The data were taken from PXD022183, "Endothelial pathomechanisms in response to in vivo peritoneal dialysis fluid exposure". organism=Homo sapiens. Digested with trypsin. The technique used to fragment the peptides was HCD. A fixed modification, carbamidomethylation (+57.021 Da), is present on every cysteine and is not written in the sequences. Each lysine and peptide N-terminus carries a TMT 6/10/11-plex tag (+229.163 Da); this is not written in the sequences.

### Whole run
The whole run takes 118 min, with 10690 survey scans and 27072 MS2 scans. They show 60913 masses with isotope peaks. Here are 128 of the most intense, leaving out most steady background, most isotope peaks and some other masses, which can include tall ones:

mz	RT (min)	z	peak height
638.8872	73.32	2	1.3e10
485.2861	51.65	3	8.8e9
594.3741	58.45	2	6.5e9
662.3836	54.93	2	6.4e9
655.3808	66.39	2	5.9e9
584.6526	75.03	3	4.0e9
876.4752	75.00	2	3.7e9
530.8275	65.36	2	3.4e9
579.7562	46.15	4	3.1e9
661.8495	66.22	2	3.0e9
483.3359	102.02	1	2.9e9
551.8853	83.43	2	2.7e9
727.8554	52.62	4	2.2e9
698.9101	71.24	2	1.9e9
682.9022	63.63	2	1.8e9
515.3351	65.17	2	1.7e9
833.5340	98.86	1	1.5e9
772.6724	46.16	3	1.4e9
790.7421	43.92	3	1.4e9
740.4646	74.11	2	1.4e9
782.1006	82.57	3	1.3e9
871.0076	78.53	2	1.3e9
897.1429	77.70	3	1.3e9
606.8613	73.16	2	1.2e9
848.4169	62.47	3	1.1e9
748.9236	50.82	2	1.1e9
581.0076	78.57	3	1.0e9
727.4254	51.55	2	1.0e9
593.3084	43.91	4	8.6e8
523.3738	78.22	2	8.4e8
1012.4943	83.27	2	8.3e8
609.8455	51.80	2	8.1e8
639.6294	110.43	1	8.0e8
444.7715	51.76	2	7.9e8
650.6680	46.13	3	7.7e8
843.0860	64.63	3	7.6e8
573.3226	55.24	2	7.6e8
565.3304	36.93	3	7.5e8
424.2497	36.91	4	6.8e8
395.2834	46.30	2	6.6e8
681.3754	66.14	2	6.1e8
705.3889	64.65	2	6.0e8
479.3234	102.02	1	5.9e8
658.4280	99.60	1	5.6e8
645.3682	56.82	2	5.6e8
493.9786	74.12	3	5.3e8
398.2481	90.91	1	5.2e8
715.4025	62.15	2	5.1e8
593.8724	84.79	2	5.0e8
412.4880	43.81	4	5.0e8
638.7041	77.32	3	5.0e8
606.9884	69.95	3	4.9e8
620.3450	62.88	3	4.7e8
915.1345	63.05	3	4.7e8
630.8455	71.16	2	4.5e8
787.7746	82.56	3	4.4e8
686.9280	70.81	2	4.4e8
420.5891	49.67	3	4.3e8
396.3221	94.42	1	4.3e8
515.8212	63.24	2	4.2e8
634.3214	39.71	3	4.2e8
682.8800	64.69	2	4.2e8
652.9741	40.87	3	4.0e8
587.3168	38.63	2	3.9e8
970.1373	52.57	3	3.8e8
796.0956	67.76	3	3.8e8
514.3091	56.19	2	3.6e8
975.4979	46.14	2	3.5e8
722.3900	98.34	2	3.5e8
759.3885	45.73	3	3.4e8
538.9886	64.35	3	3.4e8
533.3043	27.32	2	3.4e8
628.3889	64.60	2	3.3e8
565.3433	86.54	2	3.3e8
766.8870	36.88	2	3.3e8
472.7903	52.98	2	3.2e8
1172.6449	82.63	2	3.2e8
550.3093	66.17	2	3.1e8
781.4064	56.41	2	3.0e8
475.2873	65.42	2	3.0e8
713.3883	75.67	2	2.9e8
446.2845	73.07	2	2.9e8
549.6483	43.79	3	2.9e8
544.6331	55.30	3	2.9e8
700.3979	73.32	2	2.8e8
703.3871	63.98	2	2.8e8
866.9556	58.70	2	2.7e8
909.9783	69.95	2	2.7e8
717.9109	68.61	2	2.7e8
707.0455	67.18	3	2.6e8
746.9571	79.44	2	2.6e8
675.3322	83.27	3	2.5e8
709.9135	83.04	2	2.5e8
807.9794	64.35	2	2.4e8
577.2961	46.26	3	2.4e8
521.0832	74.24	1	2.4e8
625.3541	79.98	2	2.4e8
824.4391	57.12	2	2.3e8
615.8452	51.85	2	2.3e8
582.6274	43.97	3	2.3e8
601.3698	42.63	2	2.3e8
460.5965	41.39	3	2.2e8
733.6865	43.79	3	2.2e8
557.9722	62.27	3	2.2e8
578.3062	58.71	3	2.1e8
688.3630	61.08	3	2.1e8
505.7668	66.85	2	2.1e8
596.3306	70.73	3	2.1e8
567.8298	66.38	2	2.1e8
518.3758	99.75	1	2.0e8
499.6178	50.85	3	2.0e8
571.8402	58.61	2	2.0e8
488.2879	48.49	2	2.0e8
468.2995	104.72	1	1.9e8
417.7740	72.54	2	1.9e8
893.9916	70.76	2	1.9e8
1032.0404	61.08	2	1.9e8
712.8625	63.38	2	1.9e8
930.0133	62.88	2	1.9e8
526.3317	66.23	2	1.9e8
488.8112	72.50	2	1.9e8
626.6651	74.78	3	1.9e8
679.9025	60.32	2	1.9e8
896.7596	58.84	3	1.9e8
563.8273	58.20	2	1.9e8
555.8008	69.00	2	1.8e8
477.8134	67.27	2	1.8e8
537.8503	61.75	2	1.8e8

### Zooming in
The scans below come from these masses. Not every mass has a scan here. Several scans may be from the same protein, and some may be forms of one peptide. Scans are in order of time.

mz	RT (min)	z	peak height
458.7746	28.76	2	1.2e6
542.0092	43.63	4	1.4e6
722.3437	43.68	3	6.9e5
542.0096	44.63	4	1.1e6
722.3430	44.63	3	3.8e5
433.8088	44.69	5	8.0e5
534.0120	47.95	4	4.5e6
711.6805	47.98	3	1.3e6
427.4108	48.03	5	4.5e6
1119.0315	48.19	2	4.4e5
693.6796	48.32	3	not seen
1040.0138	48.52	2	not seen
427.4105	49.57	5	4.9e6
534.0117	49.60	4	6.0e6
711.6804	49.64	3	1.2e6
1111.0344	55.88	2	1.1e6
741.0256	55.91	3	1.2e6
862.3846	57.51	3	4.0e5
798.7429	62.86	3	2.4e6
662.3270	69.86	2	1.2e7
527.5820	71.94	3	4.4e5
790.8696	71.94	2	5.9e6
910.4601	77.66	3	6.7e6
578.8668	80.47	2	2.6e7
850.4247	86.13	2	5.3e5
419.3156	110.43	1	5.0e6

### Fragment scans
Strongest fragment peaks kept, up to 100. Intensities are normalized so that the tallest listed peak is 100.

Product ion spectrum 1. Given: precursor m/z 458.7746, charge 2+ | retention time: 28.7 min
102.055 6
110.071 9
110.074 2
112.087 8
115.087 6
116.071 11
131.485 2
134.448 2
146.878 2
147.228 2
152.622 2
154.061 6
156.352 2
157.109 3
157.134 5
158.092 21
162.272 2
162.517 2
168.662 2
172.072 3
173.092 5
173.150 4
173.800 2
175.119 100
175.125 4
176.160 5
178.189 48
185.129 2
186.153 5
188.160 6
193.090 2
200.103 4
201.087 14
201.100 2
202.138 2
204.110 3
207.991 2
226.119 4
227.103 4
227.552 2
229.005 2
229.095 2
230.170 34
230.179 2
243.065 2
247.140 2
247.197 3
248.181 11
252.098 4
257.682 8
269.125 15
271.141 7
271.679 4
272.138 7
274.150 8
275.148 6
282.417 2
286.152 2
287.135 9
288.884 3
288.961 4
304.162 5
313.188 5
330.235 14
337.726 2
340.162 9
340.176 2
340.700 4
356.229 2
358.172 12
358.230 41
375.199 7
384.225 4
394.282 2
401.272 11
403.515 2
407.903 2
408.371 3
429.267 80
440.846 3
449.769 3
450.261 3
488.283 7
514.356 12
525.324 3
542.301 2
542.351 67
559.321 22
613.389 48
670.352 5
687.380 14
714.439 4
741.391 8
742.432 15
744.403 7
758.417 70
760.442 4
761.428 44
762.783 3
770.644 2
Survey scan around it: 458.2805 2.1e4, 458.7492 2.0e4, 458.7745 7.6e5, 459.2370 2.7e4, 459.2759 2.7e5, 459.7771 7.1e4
Peptide candidates:
1) AGAIAER: 0.95
Annotation: immonium E 102.06 | immonium R-NH3 112.09 | y1-H2O 157.11 | int. AI-CO 157.13 | y1-NH3 158.09 | int. AE-CO 173.09 | y1 175.12 | int. AI 185.13 | int. AE 201.09 | tag ion 230.17 | y2-H2O 286.15 | y2-NH3 287.14 | y2 304.16 | int. GAIA 313.19 | a2 330.24 | y3-NH3 358.17 | b2 358.23 | y3 375.20 | a3 401.27 | b3 429.27 | parent-H2O++ 449.77 | parent-NH3++ 450.26 | y4 488.28 | a4 514.36 | b4 542.35 | y5 559.32 | b5 613.39 | a6 714.44 | b6 742.43

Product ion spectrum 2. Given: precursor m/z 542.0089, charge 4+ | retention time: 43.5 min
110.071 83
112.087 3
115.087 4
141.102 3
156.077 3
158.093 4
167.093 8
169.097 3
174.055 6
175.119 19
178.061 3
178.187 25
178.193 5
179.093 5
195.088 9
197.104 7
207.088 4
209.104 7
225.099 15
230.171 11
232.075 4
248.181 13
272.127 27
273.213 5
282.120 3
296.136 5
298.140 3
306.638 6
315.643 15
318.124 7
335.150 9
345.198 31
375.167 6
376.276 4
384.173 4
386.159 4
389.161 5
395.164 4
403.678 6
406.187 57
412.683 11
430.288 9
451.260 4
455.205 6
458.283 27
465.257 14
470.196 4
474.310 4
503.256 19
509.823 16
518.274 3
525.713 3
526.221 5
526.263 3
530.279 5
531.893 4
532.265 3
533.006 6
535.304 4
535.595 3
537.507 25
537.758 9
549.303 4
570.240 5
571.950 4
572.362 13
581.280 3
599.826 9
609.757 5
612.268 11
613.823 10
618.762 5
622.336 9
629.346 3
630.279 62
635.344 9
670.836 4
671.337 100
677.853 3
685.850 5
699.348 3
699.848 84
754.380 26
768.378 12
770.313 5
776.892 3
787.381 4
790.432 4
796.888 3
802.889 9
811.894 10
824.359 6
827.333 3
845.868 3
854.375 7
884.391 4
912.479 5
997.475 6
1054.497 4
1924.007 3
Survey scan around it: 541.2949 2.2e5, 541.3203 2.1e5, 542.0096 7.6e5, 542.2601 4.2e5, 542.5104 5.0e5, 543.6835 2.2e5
Peptide candidates:
1) DLPW[Dioxidation]RPAEDGHSHACR: 0.85
Annotation: immonium H 110.07 | immonium R-NH3 112.09 | int. PA-CO 141.10 | y1-NH3 158.09 | int. GH-CO 167.09 | int. PA 169.10 | y1 175.12 | int. GH 195.09 | int. HS-CO 197.10 | int. HS-H2O 207.09 | int. HA 209.10 | int. HS 225.10 | tag ion 230.17 | int. AC 232.08 | y4++ 272.13 | int. GHS 282.12 | int. SHA 296.14 | int. PAE 298.14 | y5-H2O++ 306.64 | y5++ 315.64 | y2-NH3 318.12 | y2 335.15 | b1 345.20 | y6-H2O++ 375.17 | y6++ 384.17 | y3-NH3 389.16 | y7-H2O++ 403.68 | y3 406.19 | y7++ 412.68 | a2 430.29 | b2 458.28 | b5++ 465.26 | y8++ 470.20 | y9-H2O++ 525.71 | y4-NH3 526.22 | parent-H2O++++ 537.51 | parent-NH3++++ 537.76 | b7++ 549.30 | y10++ 570.24 | y11-H2O++ 609.76 | y5-H2O 612.27 | b8++ 613.82 | y11++ 618.76 | y5 630.28 | b9++ 671.34 | b10++ 699.85 | b11++ 768.38 | b12-H2O++ 802.89 | b12++ 811.89 | y7 824.36 | y14-NH3++ 845.87 | y14++ 854.38 | b5-NH3 912.48

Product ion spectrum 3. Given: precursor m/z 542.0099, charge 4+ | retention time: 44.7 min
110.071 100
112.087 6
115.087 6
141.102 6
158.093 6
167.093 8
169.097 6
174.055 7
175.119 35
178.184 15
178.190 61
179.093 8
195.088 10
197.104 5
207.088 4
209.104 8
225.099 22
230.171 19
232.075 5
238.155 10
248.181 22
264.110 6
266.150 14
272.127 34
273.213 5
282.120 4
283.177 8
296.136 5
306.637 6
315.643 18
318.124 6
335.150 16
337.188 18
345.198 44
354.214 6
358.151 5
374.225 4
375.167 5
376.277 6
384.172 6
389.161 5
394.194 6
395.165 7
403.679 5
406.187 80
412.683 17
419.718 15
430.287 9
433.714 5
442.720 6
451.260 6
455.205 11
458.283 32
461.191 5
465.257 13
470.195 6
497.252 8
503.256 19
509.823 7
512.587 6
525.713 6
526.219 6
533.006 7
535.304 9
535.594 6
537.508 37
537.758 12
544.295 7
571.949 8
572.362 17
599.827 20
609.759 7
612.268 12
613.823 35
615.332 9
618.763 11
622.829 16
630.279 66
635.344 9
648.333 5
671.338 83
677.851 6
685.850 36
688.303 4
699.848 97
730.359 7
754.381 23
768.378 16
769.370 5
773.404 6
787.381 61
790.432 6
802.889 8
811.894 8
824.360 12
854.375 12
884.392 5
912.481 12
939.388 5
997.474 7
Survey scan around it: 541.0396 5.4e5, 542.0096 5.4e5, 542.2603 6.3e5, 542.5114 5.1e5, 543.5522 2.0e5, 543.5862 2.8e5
The same precursor as scan 2. The peaks in common include that scan's y5, y5++, y6++, y7, y7++, y8++, y11++ and y14++.
Peptide candidates:
1) DLPW[Dioxidation]RPAEDGHSHACR: 0.85
Annotation: immonium H 110.07 | immonium R-NH3 112.09 | int. PA-CO 141.10 | y1-NH3 158.09 | int. GH-CO 167.09 | int. PA 169.10 | y1 175.12 | int. GH 195.09 | int. HS-CO 197.10 | int. HS-H2O 207.09 | int. HA 209.10 | int. HS 225.10 | tag ion 230.17 | int. AC 232.08 | int. GHS-H2O 264.11 | y4++ 272.13 | int. GHS 282.12 | int. SHA 296.14 | y5-H2O++ 306.64 | y5++ 315.64 | y2-NH3 318.12 | y2 335.15 | b1 345.20 | y6-H2O++ 375.17 | y6++ 384.17 | y3-NH3 389.16 | y7-H2O++ 403.68 | y3 406.19 | y7++ 412.68 | a2 430.29 | b2 458.28 | y8-H2O++ 461.19 | b5++ 465.26 | y8++ 470.20 | b11+++ 512.59 | y9-H2O++ 525.71 | y4-NH3 526.22 | parent-H2O++++ 537.51 | parent-NH3++++ 537.76 | y11-H2O++ 609.76 | y5-H2O 612.27 | b8++ 613.82 | y11++ 618.76 | y5 630.28 | b9++ 671.34 | y12-NH3++ 688.30 | b10++ 699.85 | b11++ 768.38 | int. PW[Dioxidation]RPAE 769.37 | b4 773.40 | b12-H2O++ 802.89 | b12++ 811.89 | y7 824.36 | y14++ 854.38 | b5-NH3 912.48 | y8 939.39

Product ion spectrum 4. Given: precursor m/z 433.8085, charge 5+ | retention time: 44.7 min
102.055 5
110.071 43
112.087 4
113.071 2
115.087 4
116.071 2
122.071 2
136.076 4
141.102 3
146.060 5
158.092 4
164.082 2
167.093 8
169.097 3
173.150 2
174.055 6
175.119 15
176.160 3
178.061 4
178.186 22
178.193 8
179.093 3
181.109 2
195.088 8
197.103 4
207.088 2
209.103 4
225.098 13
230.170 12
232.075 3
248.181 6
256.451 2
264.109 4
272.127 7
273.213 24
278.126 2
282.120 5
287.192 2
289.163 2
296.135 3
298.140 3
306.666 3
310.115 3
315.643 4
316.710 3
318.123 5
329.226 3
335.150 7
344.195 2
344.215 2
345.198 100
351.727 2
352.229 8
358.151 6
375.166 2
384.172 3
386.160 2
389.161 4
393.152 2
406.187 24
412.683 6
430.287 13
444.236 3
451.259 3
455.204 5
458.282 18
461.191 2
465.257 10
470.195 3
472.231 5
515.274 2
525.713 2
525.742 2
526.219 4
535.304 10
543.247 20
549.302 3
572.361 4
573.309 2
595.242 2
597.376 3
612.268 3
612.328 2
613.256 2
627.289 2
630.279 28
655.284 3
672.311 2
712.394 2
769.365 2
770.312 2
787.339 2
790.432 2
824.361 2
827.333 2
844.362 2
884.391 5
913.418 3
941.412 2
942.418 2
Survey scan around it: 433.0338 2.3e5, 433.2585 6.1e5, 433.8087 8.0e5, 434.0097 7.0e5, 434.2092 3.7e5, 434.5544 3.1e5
The same neutral mass as scan 2, at another charge. Recurring here: that scan's y3, y4++, y5, y5++, y6++, y7, y7++ and y8++.
Peptide candidates:
1) DLPW[Dioxidation]RPAEDGHSHACR: 0.85
Annotation: immonium E 102.06 | immonium H 110.07 | immonium R-NH3 112.09 | int. PA-CO 141.10 | y1-NH3 158.09 | int. GH-CO 167.09 | int. PA 169.10 | y1 175.12 | int. HA-CO 181.11 | int. GH 195.09 | int. HS-CO 197.10 | int. HS-H2O 207.09 | int. HA 209.10 | int. HS 225.10 | tag ion 230.17 | int. AC 232.08 | y6+++ 256.45 | int. GHS-H2O 264.11 | y4++ 272.13 | int. SHA-H2O 278.13 | int. GHS 282.12 | int. SHA 296.14 | int. PAE 298.14 | int. DGH 310.12 | y5++ 315.64 | y2-NH3 318.12 | y2 335.15 | b1 345.20 | y6-H2O++ 375.17 | y6++ 384.17 | y3-NH3 389.16 | y3 406.19 | y7++ 412.68 | a2 430.29 | b2 458.28 | y8-H2O++ 461.19 | b5++ 465.26 | y8++ 470.20 | int. PW[Dioxidation]R 472.23 | y9-H2O++ 525.71 | y4-NH3 526.22 | y4 543.25 | b7++ 549.30 | y5-H2O 612.27 | y5-NH3 613.26 | y5 630.28 | int. PW[Dioxidation]RPAE 769.37 | y7 824.36

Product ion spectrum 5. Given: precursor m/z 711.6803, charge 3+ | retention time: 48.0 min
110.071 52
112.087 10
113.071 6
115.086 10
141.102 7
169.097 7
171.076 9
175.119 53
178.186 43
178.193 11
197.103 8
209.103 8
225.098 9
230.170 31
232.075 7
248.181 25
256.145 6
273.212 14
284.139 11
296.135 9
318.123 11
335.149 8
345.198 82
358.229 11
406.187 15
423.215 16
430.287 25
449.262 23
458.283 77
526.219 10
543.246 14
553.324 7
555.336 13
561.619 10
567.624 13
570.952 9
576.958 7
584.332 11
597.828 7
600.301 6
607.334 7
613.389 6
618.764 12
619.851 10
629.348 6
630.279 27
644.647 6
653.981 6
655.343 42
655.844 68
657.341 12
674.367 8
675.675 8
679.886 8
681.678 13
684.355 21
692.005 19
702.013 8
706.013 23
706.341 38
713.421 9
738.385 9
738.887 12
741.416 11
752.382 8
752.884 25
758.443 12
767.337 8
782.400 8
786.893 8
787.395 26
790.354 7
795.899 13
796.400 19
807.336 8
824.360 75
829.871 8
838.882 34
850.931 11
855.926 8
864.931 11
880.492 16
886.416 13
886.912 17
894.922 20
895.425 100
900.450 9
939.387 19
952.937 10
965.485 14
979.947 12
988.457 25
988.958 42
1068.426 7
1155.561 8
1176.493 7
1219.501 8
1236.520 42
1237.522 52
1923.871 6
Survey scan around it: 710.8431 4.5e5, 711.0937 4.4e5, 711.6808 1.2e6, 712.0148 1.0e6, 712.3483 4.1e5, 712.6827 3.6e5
Compared with scan 4, the neutral mass is about 31.99 Da lighter. The peaks in common include scan 4's b1, b2, y1, y2, y3, y4, y5 and y7. Shifted by that mass, divided by the ion's charge: that scan's b5++ to 449.26.
Peptide candidates:
1) DLPWRPAEDGHSHACR: 0.99
Annotation: immonium H 110.07 | immonium R-NH3 112.09 | int. PA-CO 141.10 | int. PA 169.10 | y1 175.12 | int. HS-CO 197.10 | int. HA 209.10 | int. HS 225.10 | tag ion 230.17 | int. AC 232.08 | int. PW-CO 256.15 | int. PW 284.14 | int. SHA 296.14 | y2-NH3 318.12 | y2 335.15 | b1 345.20 | y3 406.19 | a2 430.29 | b5++ 449.26 | b2 458.28 | y4-NH3 526.22 | y4 543.25 | int. LPWR 553.32 | b3 555.34 | b8++ 597.83 | y11++ 618.76 | y5 630.28 | b9++ 655.34 | a4 713.42 | b4 741.42 | b11++ 752.38 | y6 767.34 | b12-H2O++ 786.89 | b12++ 795.90 | b12++ isotope 796.40 | y7-NH3 807.34 | y7 824.36 | y14-NH3++ 829.87 | b5-NH3 880.49 | y15-NH3++ 886.42 | y15-NH3++ isotope 886.91 | y15++ 894.92 | y8 939.39 | y9 1068.43 | y11-NH3 1219.50 | y11 1236.52 | y11 isotope 1237.52

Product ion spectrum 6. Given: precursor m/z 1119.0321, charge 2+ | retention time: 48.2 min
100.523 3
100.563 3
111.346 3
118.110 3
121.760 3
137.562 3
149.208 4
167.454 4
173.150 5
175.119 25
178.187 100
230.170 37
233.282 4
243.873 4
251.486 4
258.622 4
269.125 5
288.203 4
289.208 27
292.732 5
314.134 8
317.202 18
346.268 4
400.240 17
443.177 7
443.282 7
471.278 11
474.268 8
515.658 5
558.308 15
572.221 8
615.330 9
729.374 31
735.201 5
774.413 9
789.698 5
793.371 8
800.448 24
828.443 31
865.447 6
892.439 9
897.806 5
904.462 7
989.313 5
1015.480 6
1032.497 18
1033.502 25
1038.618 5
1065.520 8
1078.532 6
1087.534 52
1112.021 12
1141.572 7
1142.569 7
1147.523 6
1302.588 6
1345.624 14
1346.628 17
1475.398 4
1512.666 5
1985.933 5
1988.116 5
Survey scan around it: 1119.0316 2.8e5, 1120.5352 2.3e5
Peptide candidates:
1) SM[Oxidation]ASGGGVPTDEEQATGLER: 0.90
Annotation: y1 175.12 | tag ion 230.17 | a1 289.21 | int. PTD 314.13 | b1 317.20 | b2-CH4SO 400.24 | int. PTDE 443.18 | b3-CH4SO 471.28 | y4 474.27 | b4-CH4SO 558.31 | int. PTDEE 572.22 | b5-CH4SO 615.33 | b7-CH4SO 729.37 | y7 774.41 | b7 793.37 | b8-CH4SO 828.44 | b8 892.44 | y9 1032.50 | b11-CH4SO 1141.57 | b11-CH4SO isotope 1142.57 | y10 1147.52 | y12 1345.62 | y12 isotope 1346.63

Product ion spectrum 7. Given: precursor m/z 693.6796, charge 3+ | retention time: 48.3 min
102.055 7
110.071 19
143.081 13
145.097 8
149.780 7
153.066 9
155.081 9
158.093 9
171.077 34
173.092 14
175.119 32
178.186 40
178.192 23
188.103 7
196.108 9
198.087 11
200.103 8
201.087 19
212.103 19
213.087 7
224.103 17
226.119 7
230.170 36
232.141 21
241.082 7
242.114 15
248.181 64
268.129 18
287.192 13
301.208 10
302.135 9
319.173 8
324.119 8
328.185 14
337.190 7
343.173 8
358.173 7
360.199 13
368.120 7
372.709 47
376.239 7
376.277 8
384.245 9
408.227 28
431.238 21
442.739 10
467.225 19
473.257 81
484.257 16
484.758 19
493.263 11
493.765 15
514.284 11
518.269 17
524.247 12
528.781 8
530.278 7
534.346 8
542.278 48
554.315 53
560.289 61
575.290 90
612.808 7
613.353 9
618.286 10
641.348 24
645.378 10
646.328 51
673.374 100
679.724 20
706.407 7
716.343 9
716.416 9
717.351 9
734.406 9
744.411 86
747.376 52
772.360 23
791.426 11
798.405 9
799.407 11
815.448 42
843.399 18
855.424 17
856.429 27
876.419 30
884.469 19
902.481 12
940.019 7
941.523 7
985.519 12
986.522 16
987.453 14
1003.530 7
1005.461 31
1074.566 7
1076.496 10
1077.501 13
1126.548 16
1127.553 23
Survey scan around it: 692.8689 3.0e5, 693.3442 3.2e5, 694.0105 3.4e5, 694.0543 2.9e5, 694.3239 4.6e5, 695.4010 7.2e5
Peptide candidates:
1) AGN[Deamidated]SLAASTAEETAGSAQGR: 0.98
Annotation: immonium E 102.06 | int. AA 143.08 | int. TA-CO 145.10 | int. TA-H2O 155.08 | y1-NH3 158.09 | int. TA 173.09 | y1 175.12 | int. AQ 200.10 | int. AE 201.09 | tag ion 230.17 | y2 232.14 | b1 301.21 | int. TAE 302.14 | y3-NH3 343.17 | y3 360.20 | y4 431.24 | b3 473.26 | y5 518.27 | b4-H2O 542.28 | b4 560.29 | y6 575.29 | a5 645.38 | y7 646.33 | b5 673.37 | a6 716.42 | b6 744.41 | y8 747.38 | b7 815.45 | y9 876.42 | b8-H2O 884.47 | b8 902.48 | b9-H2O 985.52 | y10-H2O 987.45 | b9 1003.53 | y10 1005.46 | b10 1074.57 | y11 1076.50

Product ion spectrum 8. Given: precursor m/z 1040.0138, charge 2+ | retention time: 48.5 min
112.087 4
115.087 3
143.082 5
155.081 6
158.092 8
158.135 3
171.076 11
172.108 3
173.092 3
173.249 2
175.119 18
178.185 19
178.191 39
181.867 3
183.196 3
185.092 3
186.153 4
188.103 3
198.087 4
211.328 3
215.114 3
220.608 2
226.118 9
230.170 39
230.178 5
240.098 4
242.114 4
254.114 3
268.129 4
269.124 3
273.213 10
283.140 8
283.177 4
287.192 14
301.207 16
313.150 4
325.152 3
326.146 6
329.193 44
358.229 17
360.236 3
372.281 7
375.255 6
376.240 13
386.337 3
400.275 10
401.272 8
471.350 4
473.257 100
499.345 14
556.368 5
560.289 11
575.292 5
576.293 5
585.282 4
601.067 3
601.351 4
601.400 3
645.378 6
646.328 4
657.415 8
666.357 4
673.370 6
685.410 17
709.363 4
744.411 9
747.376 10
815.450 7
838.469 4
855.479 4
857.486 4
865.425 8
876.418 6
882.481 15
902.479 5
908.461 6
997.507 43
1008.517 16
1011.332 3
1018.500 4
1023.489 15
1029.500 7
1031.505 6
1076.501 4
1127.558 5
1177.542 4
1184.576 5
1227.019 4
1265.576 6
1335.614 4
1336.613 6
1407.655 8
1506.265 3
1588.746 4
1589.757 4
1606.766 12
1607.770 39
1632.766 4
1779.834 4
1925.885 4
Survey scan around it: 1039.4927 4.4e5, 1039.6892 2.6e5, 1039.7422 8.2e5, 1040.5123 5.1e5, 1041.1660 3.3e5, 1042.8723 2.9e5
The same neutral mass as scan 7, at another charge and at about the same time. Recurring here: that scan's b7, b8, y1, y6, y7, y8, y9 and y11.
Peptide candidates:
1) AGN[Deamidated]SLAASTAEETAGSAQGR: 0.99
Annotation: immonium R-NH3 112.09 | y1-NH3 158.09 | y1 175.12 | y2-NH3 215.11 | tag ion 230.17 | a1 273.21 | b1 301.21 | b2 358.23 | b3 473.26 | b4 560.29 | y6 575.29 | a5 645.38 | y7 646.33 | b5 673.37 | b6 744.41 | y8 747.38 | b7 815.45 | y9 876.42 | b8 902.48 | parent-NH3++ 1031.51 | y11 1076.50 | y12 1177.54 | y14 1335.61 | y14 isotope 1336.61 | y17-H2O 1588.75 | y17-H2O isotope 1589.76 | y17 1606.77

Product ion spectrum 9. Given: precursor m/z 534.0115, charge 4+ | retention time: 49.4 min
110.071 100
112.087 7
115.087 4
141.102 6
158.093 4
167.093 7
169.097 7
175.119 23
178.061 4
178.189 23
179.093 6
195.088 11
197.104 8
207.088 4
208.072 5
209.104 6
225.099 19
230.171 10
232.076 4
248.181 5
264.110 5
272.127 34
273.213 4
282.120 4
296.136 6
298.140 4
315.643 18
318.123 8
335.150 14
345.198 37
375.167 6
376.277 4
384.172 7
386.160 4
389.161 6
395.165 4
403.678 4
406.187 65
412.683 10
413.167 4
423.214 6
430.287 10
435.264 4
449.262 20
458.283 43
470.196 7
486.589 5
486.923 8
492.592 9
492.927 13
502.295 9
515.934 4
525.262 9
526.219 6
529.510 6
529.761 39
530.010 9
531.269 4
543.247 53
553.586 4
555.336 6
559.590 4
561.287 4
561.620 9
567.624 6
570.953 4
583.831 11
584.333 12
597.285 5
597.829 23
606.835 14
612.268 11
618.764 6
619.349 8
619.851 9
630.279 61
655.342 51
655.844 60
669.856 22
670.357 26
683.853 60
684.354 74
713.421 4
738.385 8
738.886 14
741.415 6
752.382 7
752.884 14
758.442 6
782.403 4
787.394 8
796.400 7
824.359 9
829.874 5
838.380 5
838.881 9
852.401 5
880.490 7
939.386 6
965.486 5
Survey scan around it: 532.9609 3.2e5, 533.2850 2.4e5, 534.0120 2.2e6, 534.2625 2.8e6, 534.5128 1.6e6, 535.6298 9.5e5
The same neutral mass as scan 5, at another charge. Shared peaks include scan 5's y1, y2, y3, y4, y5, y7, y8 and y11++.
Peptide candidates:
1) DLPWRPAEDGHSHACR: 0.99
Annotation: immonium H 110.07 | immonium R-NH3 112.09 | int. PA-CO 141.10 | y1-NH3 158.09 | int. GH-CO 167.09 | int. PA 169.10 | y1 175.12 | int. GH 195.09 | int. HS-CO 197.10 | int. HS-H2O 207.09 | int. HA 209.10 | int. HS 225.10 | tag ion 230.17 | int. AC 232.08 | int. GHS-H2O 264.11 | y4++ 272.13 | int. GHS 282.12 | int. SHA 296.14 | int. PAE 298.14 | y5++ 315.64 | y2-NH3 318.12 | y2 335.15 | b1 345.20 | y6-H2O++ 375.17 | y6++ 384.17 | y3-NH3 389.16 | y7-H2O++ 403.68 | y3 406.19 | y7++ 412.68 | int. PAED 413.17 | a2 430.29 | b5++ 449.26 | b2 458.28 | y8++ 470.20 | y4-NH3 526.22 | parent-H2O++++ 529.51 | parent-NH3++++ 529.76 | parent-NH3++++ isotope 530.01 | y4 543.25 | b3 555.34 | b8++ 597.83 | y5-H2O 612.27 | y11++ 618.76 | y5 630.28 | b9++ 655.34 | b9++ isotope 655.84 | b10++ 683.85 | b10++ isotope 684.35 | a4 713.42 | b4 741.42 | b11++ 752.38 | y7 824.36 | y14-NH3++ 829.87 | y14++ 838.38 | y14++ isotope 838.88 | b5-NH3 880.49 | y8 939.39

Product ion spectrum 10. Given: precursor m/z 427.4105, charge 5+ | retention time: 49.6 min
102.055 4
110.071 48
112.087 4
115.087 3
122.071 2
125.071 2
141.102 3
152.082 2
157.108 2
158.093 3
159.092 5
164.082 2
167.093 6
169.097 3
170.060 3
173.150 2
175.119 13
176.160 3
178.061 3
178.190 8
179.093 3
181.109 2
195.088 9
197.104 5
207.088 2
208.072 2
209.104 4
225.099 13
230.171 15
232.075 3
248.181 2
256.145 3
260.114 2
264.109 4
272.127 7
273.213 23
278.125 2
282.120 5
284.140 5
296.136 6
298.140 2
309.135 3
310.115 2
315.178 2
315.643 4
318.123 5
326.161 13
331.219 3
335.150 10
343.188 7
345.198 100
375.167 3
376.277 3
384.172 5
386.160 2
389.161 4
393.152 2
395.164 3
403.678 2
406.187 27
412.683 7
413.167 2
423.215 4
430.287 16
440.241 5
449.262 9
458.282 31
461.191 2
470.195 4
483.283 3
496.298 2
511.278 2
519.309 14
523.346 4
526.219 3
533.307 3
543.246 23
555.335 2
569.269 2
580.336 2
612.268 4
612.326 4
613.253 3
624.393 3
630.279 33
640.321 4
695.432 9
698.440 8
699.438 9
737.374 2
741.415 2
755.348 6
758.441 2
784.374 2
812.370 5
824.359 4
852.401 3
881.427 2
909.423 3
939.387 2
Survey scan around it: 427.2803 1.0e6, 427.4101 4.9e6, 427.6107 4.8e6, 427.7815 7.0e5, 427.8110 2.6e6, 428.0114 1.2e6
The same neutral mass as scan 9, in a different charge state and at about the same time. Shared peaks include that scan's y4++, y5, y5++, y6++, y7, y7++, y8 and y8++.
Peptide candidates:
1) DLPWRPAEDGHSHACR: 0.99
Annotation: immonium E 102.06 | immonium H 110.07 | immonium R-NH3 112.09 | int. PA-CO 141.10 | y1-H2O 157.11 | y1-NH3 158.09 | immonium W 159.09 | int. GH-CO 167.09 | int. PA 169.10 | y1 175.12 | int. HA-CO 181.11 | int. GH 195.09 | int. HS-CO 197.10 | int. HS-H2O 207.09 | int. HA 209.10 | int. HS 225.10 | tag ion 230.17 | int. AC 232.08 | int. PW-CO 256.15 | int. GHS-H2O 264.11 | y4++ 272.13 | int. SHA-H2O 278.13 | int. GHS 282.12 | int. PW 284.14 | int. SHA 296.14 | int. PAE 298.14 | int. DGH 310.12 | y5++ 315.64 | y2-NH3 318.12 | y2 335.15 | int. WR 343.19 | b1 345.20 | y6-H2O++ 375.17 | y6++ 384.17 | y3-NH3 389.16 | y7-H2O++ 403.68 | y3 406.19 | y7++ 412.68 | int. PAED 413.17 | a2 430.29 | int. PWR 440.24 | b5++ 449.26 | b2 458.28 | y8-H2O++ 461.19 | y8++ 470.20 | int. WRPA 511.28 | y4-NH3 526.22 | b7++ 533.31 | y4 543.25 | b3 555.34 | y5-H2O 612.27 | y5-NH3 613.25 | y5 630.28 | int. PWRPAE 737.37 | b4 741.42 | y7 824.36 | y8 939.39

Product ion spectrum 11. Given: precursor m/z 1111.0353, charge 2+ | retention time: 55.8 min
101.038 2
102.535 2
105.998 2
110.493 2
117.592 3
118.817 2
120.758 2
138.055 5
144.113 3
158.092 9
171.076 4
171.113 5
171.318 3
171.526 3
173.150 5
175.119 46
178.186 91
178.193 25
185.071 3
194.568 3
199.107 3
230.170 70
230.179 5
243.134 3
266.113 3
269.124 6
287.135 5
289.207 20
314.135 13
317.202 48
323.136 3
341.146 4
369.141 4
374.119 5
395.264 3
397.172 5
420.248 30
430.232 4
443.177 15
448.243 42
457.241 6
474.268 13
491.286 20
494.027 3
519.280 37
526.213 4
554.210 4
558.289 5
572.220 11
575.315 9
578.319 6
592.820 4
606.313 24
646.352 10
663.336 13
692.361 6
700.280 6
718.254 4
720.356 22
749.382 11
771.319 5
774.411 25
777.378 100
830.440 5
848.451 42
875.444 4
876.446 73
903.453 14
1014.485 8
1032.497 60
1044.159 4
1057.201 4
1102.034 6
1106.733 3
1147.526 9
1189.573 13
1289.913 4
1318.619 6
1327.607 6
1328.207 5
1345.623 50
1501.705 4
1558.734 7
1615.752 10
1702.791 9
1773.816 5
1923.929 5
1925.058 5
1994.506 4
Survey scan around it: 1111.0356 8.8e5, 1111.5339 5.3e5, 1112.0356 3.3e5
Compared with scan 6, the neutral mass is about 15.99 Da lighter. Recurring here: scan 6's b1, y1, y4, y7, y9, y10 and y12. Shifted by that mass: scan 6's b7 to 777.38, b8 to 876.45.
Peptide candidates:
1) SMASGGGVPTDEEQATGLER: 0.99
Annotation: y1-NH3 158.09 | int. GL 171.11 | y1 175.12 | int. PT 199.11 | tag ion 230.17 | int. LE 243.13 | y2-NH3 287.14 | a1 289.21 | int. PTD 314.14 | b1 317.20 | int. DEE 374.12 | a2 420.25 | b2-H2O 430.23 | int. PTDE 443.18 | b2 448.24 | y4-NH3 457.24 | y4 474.27 | a3 491.29 | b3 519.28 | y5-NH3 558.29 | int. PTDEE 572.22 | y5 575.32 | a4 578.32 | b4 606.31 | y6 646.35 | b5 663.34 | a6 692.36 | int. PTDEEQ 700.28 | b6 720.36 | a7 749.38 | y7 774.41 | b7 777.38 | a8 848.45 | b8 876.45 | y8 903.45 | y9-H2O 1014.49 | y9 1032.50 | parent-H2O++ 1102.03 | y10 1147.53 | b11 1189.57 | b12 1318.62 | y12-H2O 1327.61 | y12 1345.62 | y14 1501.71 | y15 1558.73 | y16 1615.75 | y17 1702.79 | y18 1773.82

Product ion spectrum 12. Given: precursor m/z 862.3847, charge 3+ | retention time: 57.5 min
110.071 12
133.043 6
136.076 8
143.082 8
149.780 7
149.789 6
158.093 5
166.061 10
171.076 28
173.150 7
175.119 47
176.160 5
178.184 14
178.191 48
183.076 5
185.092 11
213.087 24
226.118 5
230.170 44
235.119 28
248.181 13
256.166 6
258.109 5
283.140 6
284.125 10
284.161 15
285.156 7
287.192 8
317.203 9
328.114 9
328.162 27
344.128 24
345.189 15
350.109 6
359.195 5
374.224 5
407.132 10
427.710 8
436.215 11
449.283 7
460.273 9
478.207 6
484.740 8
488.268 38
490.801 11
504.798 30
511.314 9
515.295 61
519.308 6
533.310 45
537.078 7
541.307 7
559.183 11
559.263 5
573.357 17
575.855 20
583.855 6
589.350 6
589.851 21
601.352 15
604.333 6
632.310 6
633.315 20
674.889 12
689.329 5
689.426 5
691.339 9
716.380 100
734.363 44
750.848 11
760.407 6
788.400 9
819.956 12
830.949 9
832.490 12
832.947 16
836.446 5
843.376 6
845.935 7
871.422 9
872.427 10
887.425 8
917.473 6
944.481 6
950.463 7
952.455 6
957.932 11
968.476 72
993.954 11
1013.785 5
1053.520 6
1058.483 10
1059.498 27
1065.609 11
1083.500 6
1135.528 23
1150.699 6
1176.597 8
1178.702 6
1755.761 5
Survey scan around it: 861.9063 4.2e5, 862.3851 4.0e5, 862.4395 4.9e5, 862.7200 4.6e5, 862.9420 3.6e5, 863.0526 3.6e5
Peptide candidates:
1) SGNIDPMDPDACDPHTGQCLR: 0.99
Annotation: immonium H 110.07 | immonium C(cam) 133.04 | y1-NH3 158.09 | y1 175.12 | tag ion 230.17 | int. PDA 284.13 | int. GNI 285.16 | b1 317.20 | int. DPD 328.11 | int. DPM 344.13 | b2 374.22 | y7++ 436.22 | a3 460.27 | y8++ 484.74 | b3 488.27 | int. PDACD 559.18 | y4-NH3 559.26 | a4 573.36 | b4 601.35 | y5 633.32 | b5 716.38 | y6 734.36 | y7 871.42 | y7 isotope 872.43 | b7 944.48 | y8-H2O 950.46 | y8 968.48 | b8 1059.50 | y9 1083.50

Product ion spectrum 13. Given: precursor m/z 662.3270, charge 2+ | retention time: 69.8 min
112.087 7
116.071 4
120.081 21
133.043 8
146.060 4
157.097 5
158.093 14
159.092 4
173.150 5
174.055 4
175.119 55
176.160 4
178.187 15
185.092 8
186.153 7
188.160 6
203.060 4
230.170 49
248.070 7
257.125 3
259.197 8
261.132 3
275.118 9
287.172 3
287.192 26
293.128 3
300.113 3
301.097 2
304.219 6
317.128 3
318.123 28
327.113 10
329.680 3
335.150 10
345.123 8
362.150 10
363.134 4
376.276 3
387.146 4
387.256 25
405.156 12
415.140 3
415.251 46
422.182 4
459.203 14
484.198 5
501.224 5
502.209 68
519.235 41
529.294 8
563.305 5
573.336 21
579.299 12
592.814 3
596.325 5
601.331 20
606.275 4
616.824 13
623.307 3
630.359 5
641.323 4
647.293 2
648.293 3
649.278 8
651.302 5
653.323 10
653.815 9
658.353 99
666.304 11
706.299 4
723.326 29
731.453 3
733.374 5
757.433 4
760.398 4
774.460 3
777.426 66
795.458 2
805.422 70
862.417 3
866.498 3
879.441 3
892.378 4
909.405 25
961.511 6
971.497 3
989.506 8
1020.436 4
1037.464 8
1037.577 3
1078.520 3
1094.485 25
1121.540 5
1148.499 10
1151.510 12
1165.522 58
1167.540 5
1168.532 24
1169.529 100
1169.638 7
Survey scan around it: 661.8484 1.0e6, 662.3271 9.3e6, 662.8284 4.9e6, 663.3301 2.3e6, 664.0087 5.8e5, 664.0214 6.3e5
Peptide candidates:
1) GQWGFPSCR: 0.99
Annotation: immonium R-NH3 112.09 | immonium F 120.08 | immonium C(cam) 133.04 | int. PS-CO 157.10 | y1-NH3 158.09 | immonium W 159.09 | y1 175.12 | int. PS 185.09 | tag ion 230.17 | int. SC 248.07 | a1 259.20 | b1 287.19 | y2-NH3 318.12 | int. PSC-H2O 327.11 | y2 335.15 | int. PSC 345.12 | a2 387.26 | y3-NH3 405.16 | b2 415.25 | y3 422.18 | y4-H2O 501.22 | y4-NH3 502.21 | y4 519.24 | a3 573.34 | b3 601.33 | a4 630.36 | b4-NH3 641.32 | y5-H2O 648.29 | y5-NH3 649.28 | parent-H2O++ 653.32 | parent-NH3++ 653.82 | b4 658.35 | y5 666.30 | y6-NH3 706.30 | y6 723.33 | a5 777.43 | b5 805.42 | y7-NH3 892.38 | y7 909.41 | a7 961.51 | b7-H2O 971.50 | b7 989.51 | y8-NH3 1020.44 | y8 1037.46

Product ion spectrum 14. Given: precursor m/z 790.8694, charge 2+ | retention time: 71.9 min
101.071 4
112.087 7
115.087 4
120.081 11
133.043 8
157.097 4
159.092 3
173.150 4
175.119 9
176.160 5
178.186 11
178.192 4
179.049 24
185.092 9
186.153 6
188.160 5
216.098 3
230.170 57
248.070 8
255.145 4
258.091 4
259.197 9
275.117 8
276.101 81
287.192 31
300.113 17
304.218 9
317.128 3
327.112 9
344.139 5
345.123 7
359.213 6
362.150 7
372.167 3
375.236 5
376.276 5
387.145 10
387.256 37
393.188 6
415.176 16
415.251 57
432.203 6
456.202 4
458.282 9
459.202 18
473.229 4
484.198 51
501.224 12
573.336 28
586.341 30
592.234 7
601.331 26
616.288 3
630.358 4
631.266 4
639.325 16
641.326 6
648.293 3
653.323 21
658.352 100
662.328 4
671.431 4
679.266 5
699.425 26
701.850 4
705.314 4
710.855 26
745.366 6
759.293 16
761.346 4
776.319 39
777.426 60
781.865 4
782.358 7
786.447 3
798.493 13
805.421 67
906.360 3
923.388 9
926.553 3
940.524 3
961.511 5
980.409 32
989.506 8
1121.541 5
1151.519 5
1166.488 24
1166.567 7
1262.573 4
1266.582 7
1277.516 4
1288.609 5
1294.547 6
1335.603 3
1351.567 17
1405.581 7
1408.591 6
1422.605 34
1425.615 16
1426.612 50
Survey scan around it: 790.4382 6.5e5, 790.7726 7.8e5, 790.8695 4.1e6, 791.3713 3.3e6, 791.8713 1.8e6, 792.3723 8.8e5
Relative to scan 13, this peptide measures about 257.08 Da heavier. Recurring here: that scan's b1, b2, b3, b4, b5 and b7. Shifted by that mass: that scan's y1 to 432.20 (y3 here), y2 to 592.23 (y4 here), y3 to 679.27 (y5 here), y4 to 776.32 (y6 here), y5 to 923.39 (y7 here).
Peptide candidates:
1) GQWGFPSCRPC: 0.99
Annotation: immonium Q 101.07 | immonium R-NH3 112.09 | immonium F 120.08 | immonium C(cam) 133.04 | int. PS-CO 157.10 | immonium W 159.09 | y1 179.05 | int. PS 185.09 | tag ion 230.17 | int. SC 248.07 | y2-H2O 258.09 | a1 259.20 | y2 276.10 | b1 287.19 | int. PSC-H2O 327.11 | int. PSC 345.12 | int. QWG 372.17 | a2 387.26 | y3-NH3 415.18 | b2 415.25 | y3 432.20 | int. PSCR 501.22 | a3 573.34 | y4 592.23 | b3 601.33 | a4 630.36 | b4-NH3 641.33 | b9++ 653.32 | b4 658.35 | y5 679.27 | b10++ 701.85 | y6-NH3 759.29 | y6 776.32 | a5 777.43 | parent-H2O++ 781.87 | parent-NH3++ 782.36 | b5 805.42 | y7-NH3 906.36 | y7 923.39 | a7 961.51 | y8 980.41 | b7 989.51 | y9 1166.49 | y10-NH3 1277.52 | b9-NH3 1288.61 | y10 1294.55

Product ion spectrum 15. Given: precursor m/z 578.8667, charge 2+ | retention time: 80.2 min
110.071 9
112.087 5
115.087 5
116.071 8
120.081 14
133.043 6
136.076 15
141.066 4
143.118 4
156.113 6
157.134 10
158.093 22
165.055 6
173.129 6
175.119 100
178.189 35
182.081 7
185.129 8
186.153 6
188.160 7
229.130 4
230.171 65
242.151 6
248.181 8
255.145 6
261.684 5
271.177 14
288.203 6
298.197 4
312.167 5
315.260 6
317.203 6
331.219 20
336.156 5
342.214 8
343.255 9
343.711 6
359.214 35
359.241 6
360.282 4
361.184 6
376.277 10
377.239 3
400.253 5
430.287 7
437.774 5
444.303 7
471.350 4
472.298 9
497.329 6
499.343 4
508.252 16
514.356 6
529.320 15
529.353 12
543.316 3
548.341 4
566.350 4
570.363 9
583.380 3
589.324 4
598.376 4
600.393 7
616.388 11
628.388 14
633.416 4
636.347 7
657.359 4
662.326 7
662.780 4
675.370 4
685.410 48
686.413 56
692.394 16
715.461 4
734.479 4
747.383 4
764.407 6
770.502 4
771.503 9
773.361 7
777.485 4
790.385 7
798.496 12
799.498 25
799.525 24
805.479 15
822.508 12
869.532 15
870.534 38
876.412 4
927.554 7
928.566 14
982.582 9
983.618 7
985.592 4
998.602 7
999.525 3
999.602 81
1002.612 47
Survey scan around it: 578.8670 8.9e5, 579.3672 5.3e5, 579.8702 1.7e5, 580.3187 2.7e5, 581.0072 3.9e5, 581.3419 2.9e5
Peptide candidates:
1) ELGVGIALR: 0.99
Annotation: immonium R-NH3 112.09 | y1-NH3 158.09 | y1 175.12 | tag ion 230.17 | int. GIA 242.15 | y2-NH3 271.18 | y2 288.20 | a1 331.22 | y3-NH3 342.21 | b1 359.21 | y3 359.24 | a2 444.30 | b2 472.30 | b3 529.32 | a4 600.39 | b4 628.39 | b5 685.41 | a6 770.50 | b6 798.50 | b7 869.53

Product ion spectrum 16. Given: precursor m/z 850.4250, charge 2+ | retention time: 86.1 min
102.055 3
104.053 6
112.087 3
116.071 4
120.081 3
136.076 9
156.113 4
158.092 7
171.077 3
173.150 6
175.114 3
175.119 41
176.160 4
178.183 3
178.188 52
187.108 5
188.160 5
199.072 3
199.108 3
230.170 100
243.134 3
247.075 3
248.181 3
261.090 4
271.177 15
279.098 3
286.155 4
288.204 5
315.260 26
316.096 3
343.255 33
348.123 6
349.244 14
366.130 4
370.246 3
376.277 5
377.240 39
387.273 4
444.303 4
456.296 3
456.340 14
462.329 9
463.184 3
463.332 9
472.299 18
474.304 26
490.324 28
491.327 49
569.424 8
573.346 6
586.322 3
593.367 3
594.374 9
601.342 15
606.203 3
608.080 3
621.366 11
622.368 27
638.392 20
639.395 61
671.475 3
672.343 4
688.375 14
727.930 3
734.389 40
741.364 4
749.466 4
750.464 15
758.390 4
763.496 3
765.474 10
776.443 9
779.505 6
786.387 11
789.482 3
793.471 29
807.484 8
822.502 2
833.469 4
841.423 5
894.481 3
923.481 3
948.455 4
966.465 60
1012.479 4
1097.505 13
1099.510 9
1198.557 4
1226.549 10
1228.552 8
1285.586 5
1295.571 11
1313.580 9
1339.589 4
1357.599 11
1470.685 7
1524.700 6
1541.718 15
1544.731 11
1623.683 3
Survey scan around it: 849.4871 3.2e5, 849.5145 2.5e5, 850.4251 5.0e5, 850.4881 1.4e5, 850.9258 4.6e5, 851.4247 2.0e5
Peptide candidates:
1) LEESYDMESVLR: 0.99
Annotation: immonium E 102.06 | immonium M 104.05 | immonium R-NH3 112.09 | immonium Y 136.08 | y1-NH3 158.09 | y1 175.12 | tag ion 230.17 | y2-NH3 271.18 | y2 288.20 | a1 315.26 | b1 343.26 | int. MES 348.12 | int. SYD 366.13 | y3-NH3 370.25 | y3 387.27 | a2 444.30 | y4-H2O 456.30 | b2 472.30 | y4 474.30 | a3 573.35 | y5-NH3 586.32 | b3 601.34 | b4 688.38 | y6 734.39 | parent-H2O++ 841.42 | b6-H2O 948.46 | b6 966.47 | y8 1012.48 | b7 1097.51 | y9 1099.51 | a8 1198.56 | b8 1226.55 | y10 1228.55 | a9 1285.59 | b9-H2O 1295.57 | b9 1313.58 | y11-H2O 1339.59 | y11 1357.60

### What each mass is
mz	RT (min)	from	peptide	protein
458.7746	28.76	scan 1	AGAIAER	LAMB2
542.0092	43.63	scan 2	DLPW[Dioxidation]RPAEDGHSHACR	LAMB2
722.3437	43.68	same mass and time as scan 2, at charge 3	DLPW[Dioxidation]RPAEDGHSHACR	LAMB2
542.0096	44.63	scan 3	DLPW[Dioxidation]RPAEDGHSHACR	LAMB2
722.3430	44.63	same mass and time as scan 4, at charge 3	DLPW[Dioxidation]RPAEDGHSHACR	LAMB2
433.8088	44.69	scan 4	DLPW[Dioxidation]RPAEDGHSHACR	LAMB2
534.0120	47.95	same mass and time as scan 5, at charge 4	DLPWRPAEDGHSHACR	LAMB2
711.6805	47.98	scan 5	DLPWRPAEDGHSHACR	LAMB2
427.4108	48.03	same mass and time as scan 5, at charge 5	DLPWRPAEDGHSHACR	LAMB2
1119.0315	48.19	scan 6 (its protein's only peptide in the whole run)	SM[Oxidation]ASGGGVPTDEEQATGLER	COX5B (rests on one peptide)
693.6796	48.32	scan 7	AGN[Deamidated]SLAASTAEETAGSAQGR	LAMB2
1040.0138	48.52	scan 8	AGN[Deamidated]SLAASTAEETAGSAQGR	LAMB2
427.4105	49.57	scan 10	DLPWRPAEDGHSHACR	LAMB2
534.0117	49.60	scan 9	DLPWRPAEDGHSHACR	LAMB2
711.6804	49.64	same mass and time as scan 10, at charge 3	DLPWRPAEDGHSHACR	LAMB2
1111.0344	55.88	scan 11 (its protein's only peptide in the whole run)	SMASGGGVPTDEEQATGLER	COX5B (rests on one peptide)
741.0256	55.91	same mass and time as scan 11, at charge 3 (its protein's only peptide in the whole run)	SMASGGGVPTDEEQATGLER	COX5B (rests on one peptide)
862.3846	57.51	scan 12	SGNIDPMDPDACDPHTGQCLR	LAMB2
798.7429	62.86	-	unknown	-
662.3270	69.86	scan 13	GQWGFPSCR	LAMB2
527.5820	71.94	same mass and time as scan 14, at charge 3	GQWGFPSCRPC	LAMB2
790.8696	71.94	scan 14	GQWGFPSCRPC	LAMB2
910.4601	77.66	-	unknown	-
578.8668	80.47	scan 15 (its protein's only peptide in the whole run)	ELGVGIALR	FABP5 (rests on one peptide)
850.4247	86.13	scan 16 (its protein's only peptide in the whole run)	LEESYDMESVLR	SERPINB6 (rests on one peptide)
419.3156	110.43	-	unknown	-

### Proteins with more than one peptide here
- Scans 1, 2, 3, 4, 5, 7, 8, 9, 10, 12, 13 and 14: 6 peptides of Laminin subunit beta-2 (LAMB2, P55268). These scans cover residues 330-345, 867-877, 989-1009, 1556-1562 and 1675-1694 of its 1798 residues.